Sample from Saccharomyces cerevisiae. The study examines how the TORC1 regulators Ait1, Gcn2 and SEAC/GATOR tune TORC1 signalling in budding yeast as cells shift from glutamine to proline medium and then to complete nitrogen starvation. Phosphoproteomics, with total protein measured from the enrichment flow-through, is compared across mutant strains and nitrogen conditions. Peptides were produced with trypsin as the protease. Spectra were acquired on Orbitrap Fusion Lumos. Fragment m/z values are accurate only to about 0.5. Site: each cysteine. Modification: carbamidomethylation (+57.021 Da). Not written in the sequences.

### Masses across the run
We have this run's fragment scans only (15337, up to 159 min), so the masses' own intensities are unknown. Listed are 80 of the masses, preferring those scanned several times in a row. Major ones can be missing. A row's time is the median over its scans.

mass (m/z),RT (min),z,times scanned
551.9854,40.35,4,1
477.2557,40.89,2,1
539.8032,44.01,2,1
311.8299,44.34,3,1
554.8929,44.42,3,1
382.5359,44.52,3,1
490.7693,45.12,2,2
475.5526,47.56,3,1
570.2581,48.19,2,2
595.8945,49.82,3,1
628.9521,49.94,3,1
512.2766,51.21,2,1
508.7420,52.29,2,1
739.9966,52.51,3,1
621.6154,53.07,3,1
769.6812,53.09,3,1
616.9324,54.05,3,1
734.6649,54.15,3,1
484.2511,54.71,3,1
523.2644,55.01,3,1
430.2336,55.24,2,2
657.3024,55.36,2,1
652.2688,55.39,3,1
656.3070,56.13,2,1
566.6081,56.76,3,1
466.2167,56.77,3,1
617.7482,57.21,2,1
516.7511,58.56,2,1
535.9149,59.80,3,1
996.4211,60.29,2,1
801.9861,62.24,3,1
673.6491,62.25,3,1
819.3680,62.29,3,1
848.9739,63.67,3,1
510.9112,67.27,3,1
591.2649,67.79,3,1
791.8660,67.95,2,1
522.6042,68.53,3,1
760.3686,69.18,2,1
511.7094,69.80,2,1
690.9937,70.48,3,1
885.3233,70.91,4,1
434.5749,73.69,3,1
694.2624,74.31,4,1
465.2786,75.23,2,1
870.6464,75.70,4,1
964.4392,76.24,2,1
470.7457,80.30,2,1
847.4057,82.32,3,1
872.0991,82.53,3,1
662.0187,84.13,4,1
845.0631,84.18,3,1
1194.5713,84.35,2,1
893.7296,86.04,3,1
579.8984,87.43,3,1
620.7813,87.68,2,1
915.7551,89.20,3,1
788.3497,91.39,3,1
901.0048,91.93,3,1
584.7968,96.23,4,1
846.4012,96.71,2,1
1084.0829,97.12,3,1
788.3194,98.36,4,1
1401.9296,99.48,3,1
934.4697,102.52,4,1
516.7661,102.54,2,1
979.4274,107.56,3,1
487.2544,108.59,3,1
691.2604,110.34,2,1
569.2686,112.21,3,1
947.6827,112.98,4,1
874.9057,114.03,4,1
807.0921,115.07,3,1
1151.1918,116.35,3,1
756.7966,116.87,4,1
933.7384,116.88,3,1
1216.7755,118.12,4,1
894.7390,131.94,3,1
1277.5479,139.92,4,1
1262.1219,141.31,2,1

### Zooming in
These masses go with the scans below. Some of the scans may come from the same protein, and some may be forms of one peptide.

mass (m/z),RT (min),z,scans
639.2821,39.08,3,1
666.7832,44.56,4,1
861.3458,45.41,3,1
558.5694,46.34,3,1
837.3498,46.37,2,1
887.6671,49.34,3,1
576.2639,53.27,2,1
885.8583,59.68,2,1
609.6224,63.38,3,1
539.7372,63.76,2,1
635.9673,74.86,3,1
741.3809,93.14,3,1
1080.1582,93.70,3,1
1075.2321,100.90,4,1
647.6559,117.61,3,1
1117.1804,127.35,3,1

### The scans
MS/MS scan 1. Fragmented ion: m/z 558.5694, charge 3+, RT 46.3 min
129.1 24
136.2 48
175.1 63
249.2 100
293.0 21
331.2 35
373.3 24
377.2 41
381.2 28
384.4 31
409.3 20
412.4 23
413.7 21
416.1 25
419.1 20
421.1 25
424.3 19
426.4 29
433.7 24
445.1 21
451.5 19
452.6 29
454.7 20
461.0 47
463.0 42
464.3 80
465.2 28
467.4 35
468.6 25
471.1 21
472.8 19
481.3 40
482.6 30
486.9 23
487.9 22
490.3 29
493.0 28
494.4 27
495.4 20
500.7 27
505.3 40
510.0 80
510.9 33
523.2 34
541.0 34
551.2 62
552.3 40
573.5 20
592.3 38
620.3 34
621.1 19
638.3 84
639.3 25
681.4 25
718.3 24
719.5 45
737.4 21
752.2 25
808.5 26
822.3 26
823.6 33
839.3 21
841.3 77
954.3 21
First choice: S(+79.97)SSHIGSVSNSSSSDR [0.40] or SS(+79.97)SHIGSVSNSSSSDR [0.35] or SSS(+79.97)HIGSVSNSSSSDR [0.25]
The fragments leave the site open.
Protein: Nitrogen permease reactivator protein (NPR1, P22211)
Matched peaks, taking the likeliest candidate: 175.1: y1; 377.2: y3; 381.2: b4-H3PO4; 409.3: b8-H2O++; 445.1: y13+++; 464.3: y4; 465.2: y4 iso1; 494.4: b5-H3PO4; 551.2: y5; 592.3: b5; 638.3: y6; 639.3: y6 iso1; 718.3: b7-H2O; 737.4: b8-H3PO4; 752.2: y7; 839.3: y8

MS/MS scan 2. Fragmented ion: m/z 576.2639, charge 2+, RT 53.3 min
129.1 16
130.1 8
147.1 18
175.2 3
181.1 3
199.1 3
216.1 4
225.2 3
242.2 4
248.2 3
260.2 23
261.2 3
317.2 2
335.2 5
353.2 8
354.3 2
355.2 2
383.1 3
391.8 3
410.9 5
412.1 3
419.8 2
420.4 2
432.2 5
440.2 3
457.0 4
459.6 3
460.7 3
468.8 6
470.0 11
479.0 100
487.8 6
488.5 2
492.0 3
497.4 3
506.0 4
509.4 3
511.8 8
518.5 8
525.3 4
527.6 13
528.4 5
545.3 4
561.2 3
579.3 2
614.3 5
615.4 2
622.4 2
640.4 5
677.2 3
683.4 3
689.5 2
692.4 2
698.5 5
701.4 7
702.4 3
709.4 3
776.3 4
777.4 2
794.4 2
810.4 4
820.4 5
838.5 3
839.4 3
First choice: SQHSS(+79.97)IGDLK [0.90] or SQHS(+79.97)SIGDLK [0.10]
The fragments leave the site open.
Protein: Nitrogen permease reactivator protein (NPR1, P22211)
Matched peaks, taking the likeliest candidate: 129.1: y1-H2O; 147.1: y1; 199.1: b2-NH3; 216.1: b2; 242.2: y2-H2O; 260.2: y2; 335.2: b3-H2O; 353.2: b3; 354.3: b3 iso1; 432.2: y4; 440.2: b4; 527.6: precursor-H3PO4++; 545.3: y5; 579.3: a5; 614.3: y6-H3PO4; 615.4: y6-H3PO4 iso1; 622.4: b6-H3PO4; 701.4: y7-H3PO4; 794.4: b8-H3PO4; 838.5: y8-H3PO4

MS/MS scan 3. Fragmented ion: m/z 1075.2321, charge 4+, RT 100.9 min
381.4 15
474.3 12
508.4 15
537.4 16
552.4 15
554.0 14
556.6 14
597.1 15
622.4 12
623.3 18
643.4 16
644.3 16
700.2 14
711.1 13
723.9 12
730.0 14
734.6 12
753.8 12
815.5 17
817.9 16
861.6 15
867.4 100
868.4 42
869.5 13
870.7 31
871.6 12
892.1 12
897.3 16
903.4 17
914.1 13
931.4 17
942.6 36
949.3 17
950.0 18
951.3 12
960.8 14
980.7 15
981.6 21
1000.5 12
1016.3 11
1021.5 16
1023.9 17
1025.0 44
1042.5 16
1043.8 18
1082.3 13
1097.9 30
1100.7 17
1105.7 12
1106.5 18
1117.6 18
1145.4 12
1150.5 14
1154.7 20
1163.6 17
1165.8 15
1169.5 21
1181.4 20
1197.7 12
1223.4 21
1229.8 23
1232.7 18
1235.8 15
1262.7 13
First choice: not identified

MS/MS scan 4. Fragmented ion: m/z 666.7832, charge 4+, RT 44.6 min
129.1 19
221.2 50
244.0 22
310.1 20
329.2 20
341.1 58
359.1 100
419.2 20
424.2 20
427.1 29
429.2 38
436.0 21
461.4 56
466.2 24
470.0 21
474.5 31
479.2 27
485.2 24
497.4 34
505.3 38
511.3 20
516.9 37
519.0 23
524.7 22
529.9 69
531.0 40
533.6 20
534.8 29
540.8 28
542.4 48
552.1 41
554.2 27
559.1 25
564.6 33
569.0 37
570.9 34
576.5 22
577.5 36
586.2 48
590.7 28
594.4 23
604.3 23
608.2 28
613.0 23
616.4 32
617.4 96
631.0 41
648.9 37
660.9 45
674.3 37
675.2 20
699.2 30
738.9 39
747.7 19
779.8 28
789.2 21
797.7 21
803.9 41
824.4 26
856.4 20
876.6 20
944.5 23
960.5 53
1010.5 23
First choice: RKSDDDDDGNDNEEVGNDGPTANSK [0.90]
Protein: Pre-tRNA-processing protein PTA1 (PTA1, Q01329)
Matched peaks: 129.1: a1 or y1-H2O; 359.1: b6++; 419.2: y4; 474.5: b8++; 569.0: b15+++; 617.4: y6; 674.3: y7 or b12++; 738.9: b13++; 789.2: y8; 960.5: y10

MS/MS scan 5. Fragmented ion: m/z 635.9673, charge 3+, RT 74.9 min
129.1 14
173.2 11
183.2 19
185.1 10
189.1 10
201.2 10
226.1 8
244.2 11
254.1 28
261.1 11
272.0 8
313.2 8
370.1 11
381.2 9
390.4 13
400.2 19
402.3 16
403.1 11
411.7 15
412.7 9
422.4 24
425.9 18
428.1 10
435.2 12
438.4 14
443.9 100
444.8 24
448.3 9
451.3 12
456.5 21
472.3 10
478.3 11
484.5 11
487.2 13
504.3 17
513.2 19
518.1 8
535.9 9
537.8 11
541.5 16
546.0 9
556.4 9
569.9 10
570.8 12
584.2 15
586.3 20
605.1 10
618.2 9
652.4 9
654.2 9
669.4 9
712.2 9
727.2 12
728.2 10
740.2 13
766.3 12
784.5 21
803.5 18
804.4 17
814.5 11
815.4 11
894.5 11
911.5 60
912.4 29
First choice: LSAISS(+79.97)QDLPSNNTHNK [0.75] or LSAIS(+79.97)SQDLPSNNTHNK [0.20]
The fragments leave the site open.
Protein: DUB-associated factor 1 (DUF1, Q99247)
Matched peaks, taking the likeliest candidate: 129.1: y1-H2O; 173.2: a2; 201.2: b2; 244.2: a3 or y2-NH3; 254.1: b3-H2O; 261.1: y2; 272.0: b3; 456.5: y8++; 472.3: b5; 541.5: b11-H3PO4++; 669.4: b7-H3PO4; 727.2: y6; 814.5: y7; 911.5: y8; 912.4: y8 iso1

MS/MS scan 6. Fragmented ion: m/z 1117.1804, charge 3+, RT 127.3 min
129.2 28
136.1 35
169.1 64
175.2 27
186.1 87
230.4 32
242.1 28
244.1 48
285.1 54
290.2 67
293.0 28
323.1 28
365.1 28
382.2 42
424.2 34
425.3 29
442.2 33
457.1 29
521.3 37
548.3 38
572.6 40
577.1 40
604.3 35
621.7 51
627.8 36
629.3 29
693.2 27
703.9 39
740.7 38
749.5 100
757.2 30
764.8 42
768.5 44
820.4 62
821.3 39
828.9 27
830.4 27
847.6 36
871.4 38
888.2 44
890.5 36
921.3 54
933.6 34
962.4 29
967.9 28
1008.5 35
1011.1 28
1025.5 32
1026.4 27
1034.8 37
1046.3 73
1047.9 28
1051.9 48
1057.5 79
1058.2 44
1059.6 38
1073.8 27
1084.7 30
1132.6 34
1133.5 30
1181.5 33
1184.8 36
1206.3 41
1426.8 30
First choice: ANVPVPGSVTTVTQIY(+79.97)SEEDSSSTAGSSLDDR [0.15] or ANVPVPGSVTTVTQIYS(+79.97)EEDSSSTAGSSLDDR [0.10] or ANVPVPGS(+79.97)VTTVTQIYSEEDSSSTAGSSLDDR [0.10] or ANVPVPGSVTT(+79.97)VTQIYSEEDSSSTAGSSLDDR [0.10] or another sequence or form [0.55]
The fragments leave the site open.
Protein: Nitrogen permease reactivator protein (NPR1, P22211), if the peptide is right
Matched peaks, taking the likeliest candidate: 175.2: y1; 186.1: b2; 285.1: b3; 290.2: y2; 365.1: b4-NH3; 382.2: b4; 749.5: y7; 820.4: y8; 821.3: y8 iso1; 921.3: y9; 962.4: b18++; 1008.5: y10; 1084.7: b20++; 1426.8: y14

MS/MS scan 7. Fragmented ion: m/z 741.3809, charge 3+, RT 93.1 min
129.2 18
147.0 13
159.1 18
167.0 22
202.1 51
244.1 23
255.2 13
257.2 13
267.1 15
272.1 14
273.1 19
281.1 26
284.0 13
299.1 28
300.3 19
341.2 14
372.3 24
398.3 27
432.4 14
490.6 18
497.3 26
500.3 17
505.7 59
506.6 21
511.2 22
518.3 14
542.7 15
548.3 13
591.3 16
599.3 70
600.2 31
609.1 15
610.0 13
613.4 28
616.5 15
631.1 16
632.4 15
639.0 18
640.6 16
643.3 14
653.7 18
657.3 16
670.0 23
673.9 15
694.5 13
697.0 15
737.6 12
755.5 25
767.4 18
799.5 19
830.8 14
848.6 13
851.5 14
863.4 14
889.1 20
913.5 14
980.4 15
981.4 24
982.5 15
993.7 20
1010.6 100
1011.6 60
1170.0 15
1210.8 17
First choice: SNASS(+79.97)PTSSLTVPNSVIQKPK [0.55] or SNAS(+79.97)SPTSSLTVPNSVIQKPK [0.15] or SNASSPTSS(+79.97)LTVPNSVIQKPK [0.15] or another sequence or form [0.15]
The fragments leave the site open.
Protein: Protein SAP1 (SAP1, P39955)
Matched peaks, taking the likeliest candidate: 147.0: y1; 202.1: b2; 244.1: y2; 273.1: b3; 372.3: y3; 500.3: y4; 505.7: y9++; 548.3: b11-H2O++; 613.4: y5; 694.5: y6-H2O; 799.5: y7; 848.6: y16++; 913.5: y8; 1010.6: y9; 1011.6: y9 iso1; 1210.8: y11

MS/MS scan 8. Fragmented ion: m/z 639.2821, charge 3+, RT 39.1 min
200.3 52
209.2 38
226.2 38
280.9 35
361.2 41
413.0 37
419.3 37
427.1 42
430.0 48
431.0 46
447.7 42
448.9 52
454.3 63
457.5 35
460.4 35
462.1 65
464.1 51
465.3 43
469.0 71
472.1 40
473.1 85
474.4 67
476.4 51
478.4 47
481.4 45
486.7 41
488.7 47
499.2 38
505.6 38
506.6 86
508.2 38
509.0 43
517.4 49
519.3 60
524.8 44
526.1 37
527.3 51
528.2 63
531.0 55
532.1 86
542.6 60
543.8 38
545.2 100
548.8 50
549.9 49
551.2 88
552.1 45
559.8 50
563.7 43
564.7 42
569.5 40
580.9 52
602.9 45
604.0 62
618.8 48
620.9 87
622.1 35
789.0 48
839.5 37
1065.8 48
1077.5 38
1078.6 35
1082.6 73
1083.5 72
First choice: NKSS(+79.97)SHIGSVSNSSSSDR [0.25] or NKS(+79.97)SSHIGSVSNSSSSDR [0.25] or NKSSS(+79.97)HIGSVSNSSSSDR [0.15] or NKSSSHIGSVSNS(+79.97)SSSDR [0.10] or another sequence or form [0.25]
The fragments leave the site open.
Protein: Nitrogen permease reactivator protein (NPR1, P22211), if the peptide is right
Matched peaks, taking the likeliest candidate: 464.1: y4; 551.2: y5; 839.5: y8; 1077.5: b10; 1082.6: y11

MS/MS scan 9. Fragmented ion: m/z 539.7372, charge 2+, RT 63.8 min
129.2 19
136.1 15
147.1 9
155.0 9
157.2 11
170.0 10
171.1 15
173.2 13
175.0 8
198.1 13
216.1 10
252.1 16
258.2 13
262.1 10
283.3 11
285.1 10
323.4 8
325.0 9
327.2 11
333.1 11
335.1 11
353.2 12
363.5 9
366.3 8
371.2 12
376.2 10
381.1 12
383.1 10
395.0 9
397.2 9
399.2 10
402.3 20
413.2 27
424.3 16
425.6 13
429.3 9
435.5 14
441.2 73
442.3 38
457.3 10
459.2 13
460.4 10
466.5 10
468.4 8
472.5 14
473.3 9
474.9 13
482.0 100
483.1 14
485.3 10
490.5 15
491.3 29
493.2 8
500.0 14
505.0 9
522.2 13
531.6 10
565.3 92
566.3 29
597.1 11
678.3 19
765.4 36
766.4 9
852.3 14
First choice: QSSIYS(+79.97)ASR [0.85] or QSSIYSAS(+79.97)R [0.15]
The fragments leave the site open.
Protein: Nitrogen permease reactivator protein (NPR1, P22211)
Matched peaks, taking the likeliest candidate: 136.1: imm(Y); 157.2: y1-H2O; 175.0: y1; 198.1: b2-H2O; 216.1: b2; 262.1: y2; 285.1: b3-H2O; 333.1: y3; 399.2: b4-NH3; 402.3: y4-H3PO4; 565.3: y5-H3PO4; 566.3: y5-H3PO4 iso1; 678.3: y6-H3PO4; 765.4: y7-H3PO4; 766.4: y7-H3PO4 iso1; 852.3: y8-H3PO4

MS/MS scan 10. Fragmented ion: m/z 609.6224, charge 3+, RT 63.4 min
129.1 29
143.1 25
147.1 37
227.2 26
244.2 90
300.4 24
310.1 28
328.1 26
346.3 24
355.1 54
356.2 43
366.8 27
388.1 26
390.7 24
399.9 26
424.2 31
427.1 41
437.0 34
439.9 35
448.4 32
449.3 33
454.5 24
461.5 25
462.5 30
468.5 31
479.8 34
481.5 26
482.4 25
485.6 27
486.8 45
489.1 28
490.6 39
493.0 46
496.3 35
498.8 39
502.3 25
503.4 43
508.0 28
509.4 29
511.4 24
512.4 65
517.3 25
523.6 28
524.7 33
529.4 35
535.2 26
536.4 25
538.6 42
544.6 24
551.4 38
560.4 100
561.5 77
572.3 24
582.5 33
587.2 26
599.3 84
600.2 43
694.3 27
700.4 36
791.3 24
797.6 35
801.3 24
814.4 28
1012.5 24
First choice: STSGRAT(+79.97)TGLNTPEEPK via the M+1 peak [0.55] or STSGRATT(+79.97)GLNTPEEPK via the M+1 peak [0.40]
The fragments leave the site open.
Protein: DUB-associated factor 1 (DUF1, Q99247)
Matched peaks, taking the likeliest candidate: 129.1: y1-H2O; 147.1: y1; 227.2: y2-NH3; 244.2: y2; 300.4: y5++; 493.0: y9++; 498.8: y13+++; 502.3: y4; 599.3: y5; 600.2: y5 iso1; 700.4: y6; 791.3: b16-H3PO4++; 801.3: b9-H3PO4; 814.4: y7; 1012.5: b10

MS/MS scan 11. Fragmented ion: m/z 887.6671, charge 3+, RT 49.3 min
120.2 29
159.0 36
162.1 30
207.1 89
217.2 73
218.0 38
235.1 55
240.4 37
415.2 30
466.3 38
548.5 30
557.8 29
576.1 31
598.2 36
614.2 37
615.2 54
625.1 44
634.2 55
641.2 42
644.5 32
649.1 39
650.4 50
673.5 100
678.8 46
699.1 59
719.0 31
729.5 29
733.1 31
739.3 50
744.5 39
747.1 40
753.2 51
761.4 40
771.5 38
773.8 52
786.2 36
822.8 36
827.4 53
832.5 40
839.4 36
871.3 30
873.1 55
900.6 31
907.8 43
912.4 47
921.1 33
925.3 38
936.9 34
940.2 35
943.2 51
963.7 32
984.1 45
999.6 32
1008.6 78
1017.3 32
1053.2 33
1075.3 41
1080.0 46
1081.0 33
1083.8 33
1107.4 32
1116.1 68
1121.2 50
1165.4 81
First choice: FSAGSGSESHTESS(+79.97)RSDDEDS(+79.97)QAK [0.15] or FSAGSGSESHTESSRS(+79.97)DDEDS(+79.97)QAK [0.15] or FSAGSGSESHTES(+79.97)SRSDDEDS(+79.97)QAK [0.10] or FSAGSGSES(+79.97)HTESSRSDDEDS(+79.97)QAK [0.10] or another sequence or form [0.50]
The fragments leave the site open.
Protein: Peroxisomal membrane protein PEX25 (PEX25, Q02969), if the peptide is right
Matched peaks, taking the likeliest candidate: 120.2: imm(F); 207.1: a2; 235.1: b2; 415.2: y4-H3PO4; 1017.3: b19++; 1075.3: b20++

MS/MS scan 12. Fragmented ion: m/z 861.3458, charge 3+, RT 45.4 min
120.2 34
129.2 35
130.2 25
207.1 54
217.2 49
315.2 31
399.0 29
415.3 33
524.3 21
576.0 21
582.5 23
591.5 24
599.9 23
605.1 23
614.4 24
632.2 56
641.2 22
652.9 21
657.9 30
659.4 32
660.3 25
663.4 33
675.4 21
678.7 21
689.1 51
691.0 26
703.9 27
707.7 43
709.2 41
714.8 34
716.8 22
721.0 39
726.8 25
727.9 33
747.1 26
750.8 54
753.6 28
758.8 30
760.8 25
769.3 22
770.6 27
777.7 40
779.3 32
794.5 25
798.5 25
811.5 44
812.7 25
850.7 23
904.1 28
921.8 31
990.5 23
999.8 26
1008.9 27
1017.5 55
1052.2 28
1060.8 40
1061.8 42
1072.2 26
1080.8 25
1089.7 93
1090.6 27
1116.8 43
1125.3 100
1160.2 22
First choice: FSAGSGSESHTESSRSDDEDS(+79.97)QAK via the M+1 peak [0.30] or another sequence or form [0.70]
Protein: Peroxisomal membrane protein PEX25 (PEX25, Q02969), if the peptide is right
Matched peaks: 120.2: imm(F); 129.2: y1-H2O; 207.1: a2; 415.3: y4-H3PO4; 591.5: y15+++; 659.4: y6-H3PO4 or y11++; 663.4: y17+++; 904.1: b18-H2O++; 1017.5: y19-H3PO4++; 1089.7: y21-H3PO4++

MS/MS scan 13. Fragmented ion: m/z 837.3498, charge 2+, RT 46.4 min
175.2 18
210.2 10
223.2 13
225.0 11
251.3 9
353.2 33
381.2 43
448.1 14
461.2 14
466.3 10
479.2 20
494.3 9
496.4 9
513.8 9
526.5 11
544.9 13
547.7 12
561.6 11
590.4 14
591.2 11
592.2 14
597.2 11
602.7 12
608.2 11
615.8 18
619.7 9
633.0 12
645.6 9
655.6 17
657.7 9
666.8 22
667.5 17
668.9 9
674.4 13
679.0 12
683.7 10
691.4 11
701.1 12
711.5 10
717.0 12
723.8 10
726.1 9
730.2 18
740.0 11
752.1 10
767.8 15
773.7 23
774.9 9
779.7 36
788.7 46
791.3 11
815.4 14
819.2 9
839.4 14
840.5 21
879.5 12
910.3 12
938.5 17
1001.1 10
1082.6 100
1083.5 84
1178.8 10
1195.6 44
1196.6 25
First choice: S(+79.97)SSHIGSVSNSSSSDR [0.55] or SS(+79.97)SHIGSVSNSSSSDR [0.20] or SSS(+79.97)HIGSVSNSSSSDR [0.15]
The fragments leave the site open.
Protein: Nitrogen permease reactivator protein (NPR1, P22211)
Matched peaks, taking the likeliest candidate: 175.2: y1; 381.2: b4-H3PO4; 479.2: b4; 494.3: b5-H3PO4; 592.2: b5; 788.7: precursor-H3PO4++; 839.4: y8; 938.5: y9 or b10-H3PO4; 1082.6: y11; 1083.5: y11 iso1; 1195.6: y12; 1196.6: y12 iso1

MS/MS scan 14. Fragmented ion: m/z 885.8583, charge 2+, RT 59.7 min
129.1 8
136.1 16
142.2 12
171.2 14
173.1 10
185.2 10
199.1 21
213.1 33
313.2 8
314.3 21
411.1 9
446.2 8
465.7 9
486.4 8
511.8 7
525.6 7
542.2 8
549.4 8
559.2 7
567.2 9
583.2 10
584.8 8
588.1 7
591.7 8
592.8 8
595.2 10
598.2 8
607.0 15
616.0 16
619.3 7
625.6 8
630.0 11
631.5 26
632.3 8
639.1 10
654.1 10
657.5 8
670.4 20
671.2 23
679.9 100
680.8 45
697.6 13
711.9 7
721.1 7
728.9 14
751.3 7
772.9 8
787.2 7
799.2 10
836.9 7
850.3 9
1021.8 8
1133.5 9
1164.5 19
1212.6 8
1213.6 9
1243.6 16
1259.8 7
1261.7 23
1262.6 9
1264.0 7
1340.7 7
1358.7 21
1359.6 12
First choice: TPDPPSYDESHS(+79.97)TEK via the M+1 peak [0.65] or TPDPPSYDESHST(+79.97)EK via the M+1 peak [0.30]
The fragments leave the site open.
Protein: Nitrogen permease reactivator protein (NPR1, P22211)
Matched peaks, taking the likeliest candidate: 129.1: y1-H2O; 136.1: imm(Y); 171.2: a2; 199.1: b2; 314.3: b3; 411.1: b4; 446.2: y4-H3PO4; 567.2: a6; 583.2: y5-H3PO4 or y10-H3PO4++; 588.1: y9++; 595.2: b6; 631.5: y11-H3PO4++; 670.4: y6-H3PO4; 679.9: y12-H3PO4++; 697.6: b12++; 728.9: y12++; 751.3: y6-NH3; 799.2: y7-H3PO4; 1164.5: y10-H3PO4; 1261.7: y11-H3PO4; 1358.7: y12-H3PO4

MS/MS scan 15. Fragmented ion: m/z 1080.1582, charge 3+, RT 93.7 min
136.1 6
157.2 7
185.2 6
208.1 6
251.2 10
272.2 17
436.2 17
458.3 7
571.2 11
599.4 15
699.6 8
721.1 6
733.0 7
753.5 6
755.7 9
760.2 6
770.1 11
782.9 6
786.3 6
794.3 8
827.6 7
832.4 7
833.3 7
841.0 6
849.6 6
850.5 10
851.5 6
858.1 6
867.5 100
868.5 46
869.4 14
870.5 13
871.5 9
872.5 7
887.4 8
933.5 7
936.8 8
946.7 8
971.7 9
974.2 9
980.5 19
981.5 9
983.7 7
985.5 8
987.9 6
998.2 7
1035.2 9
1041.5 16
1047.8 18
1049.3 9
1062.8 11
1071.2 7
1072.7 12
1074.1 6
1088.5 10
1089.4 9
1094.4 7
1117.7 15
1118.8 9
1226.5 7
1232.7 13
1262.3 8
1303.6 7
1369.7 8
First choice: QPTGSYTDNFYGS(+79.97)PSSVHDHLPPSQSVPR via the M+1 peak [0.85] or another sequence or form [0.15]
Protein: Nitrogen permease reactivator protein (NPR1, P22211)
Matched peaks: 136.1: imm(Y); 157.2: y1-H2O; 208.1: b2-H2O; 272.2: y2; 458.3: y4; 832.4: b8-H2O; 849.6: y8-H2O; 850.5: b8 or y8-NH3; 867.5: y8; 868.5: y8 iso1; 933.5: y18-H3PO4++; 980.5: y9; 981.5: y9 iso1; 1074.1: precursor-H2O+++; 1088.5: y20-H3PO4++; 1117.7: y10; 1118.8: y10 iso1; 1232.7: y11; 1303.6: a12; 1369.7: y12

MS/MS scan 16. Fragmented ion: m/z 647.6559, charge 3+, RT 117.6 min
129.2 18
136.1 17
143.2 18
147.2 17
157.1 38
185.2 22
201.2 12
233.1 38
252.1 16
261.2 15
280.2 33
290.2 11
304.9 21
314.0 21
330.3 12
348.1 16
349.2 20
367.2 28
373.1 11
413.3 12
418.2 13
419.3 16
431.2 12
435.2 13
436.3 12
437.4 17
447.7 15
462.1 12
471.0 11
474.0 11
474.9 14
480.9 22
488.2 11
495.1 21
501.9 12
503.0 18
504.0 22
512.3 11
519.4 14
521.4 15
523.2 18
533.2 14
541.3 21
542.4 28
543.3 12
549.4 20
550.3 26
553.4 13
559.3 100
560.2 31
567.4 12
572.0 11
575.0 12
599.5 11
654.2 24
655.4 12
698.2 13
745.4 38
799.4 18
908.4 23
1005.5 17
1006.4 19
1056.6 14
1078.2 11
First choice: AIPS(+79.97)LSSSIPYSVPNSNK [0.65] or AIPSLS(+79.97)SSIPYSVPNSNK [0.15] or AIPSLSSS(+79.97)IPYSVPNSNK [0.10] or AIPSLSS(+79.97)SIPYSVPNSNK [0.05]
The fragments leave the site open.
Protein: Nitrogen permease reactivator protein (NPR1, P22211)
Matched peaks, taking the likeliest candidate: 129.2: y1-H2O; 136.1: imm(Y); 147.2: y1; 157.1: a2; 185.2: b2; 261.2: y2; 280.2: y5++; 348.1: y3; 431.2: b4-H2O; 462.1: y4; 541.3: y5-H2O; 559.3: y5; 560.2: y5 iso1; 745.4: y7; 908.4: y8; 1005.5: y9

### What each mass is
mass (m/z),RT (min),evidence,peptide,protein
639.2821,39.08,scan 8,NKSS(+79.97)SHIGSVSNSSSSDR (only a guess),"NPR1, if the peptide is right"
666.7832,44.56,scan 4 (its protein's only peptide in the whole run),RKSDDDDDGNDNEEVGNDGPTANSK,PTA1 (rests on one peptide)
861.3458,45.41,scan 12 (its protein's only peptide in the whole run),FSAGSGSESHTESSRSDDEDS(+79.97)QAK via the M+1 peak (only a guess),"PEX25, if the peptide is right (rests on one peptide)"
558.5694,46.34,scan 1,S(+79.97)SSHIGSVSNSSSSDR (site uncertain),NPR1
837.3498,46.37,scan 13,S(+79.97)SSHIGSVSNSSSSDR (site uncertain),NPR1
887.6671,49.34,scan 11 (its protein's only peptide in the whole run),FSAGSGSESHTESS(+79.97)RSDDEDS(+79.97)QAK (only a guess),"PEX25, if the peptide is right (rests on one peptide)"
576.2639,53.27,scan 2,SQHSS(+79.97)IGDLK (site uncertain),NPR1
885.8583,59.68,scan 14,TPDPPSYDESHS(+79.97)TEK via the M+1 peak (site uncertain),NPR1
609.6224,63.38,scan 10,STSGRAT(+79.97)TGLNTPEEPK via the M+1 peak (site uncertain),DUF1
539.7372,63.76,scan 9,QSSIYS(+79.97)ASR (site uncertain),NPR1
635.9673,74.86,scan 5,LSAISS(+79.97)QDLPSNNTHNK (site uncertain),DUF1
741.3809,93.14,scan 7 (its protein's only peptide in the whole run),SNASS(+79.97)PTSSLTVPNSVIQKPK (site uncertain),SAP1 (rests on one peptide)
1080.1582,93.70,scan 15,QPTGSYTDNFYGS(+79.97)PSSVHDHLPPSQSVPR via the M+1 peak,NPR1
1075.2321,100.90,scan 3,unknown,-
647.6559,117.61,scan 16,AIPS(+79.97)LSSSIPYSVPNSNK (site uncertain),NPR1
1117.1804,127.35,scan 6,ANVPVPGSVTTVTQIY(+79.97)SEEDSSSTAGSSLDDR (only a guess),"NPR1, if the peptide is right"

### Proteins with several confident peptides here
- Scans 1, 2, 9, 13, 14, 15 and 16: 6 peptides of Nitrogen permease reactivator protein (NPR1, P22211). These scans cover residues 45-60, 162-179, 315-362 and 670-684 of its 790 residues. Scans 6 and 8 may belong here too.
- Scans 5 and 10: 2 peptides of DUB-associated factor 1 (DUF1, Q99247). These scans cover residues 682-698 and 744-760 of its 1116 residues.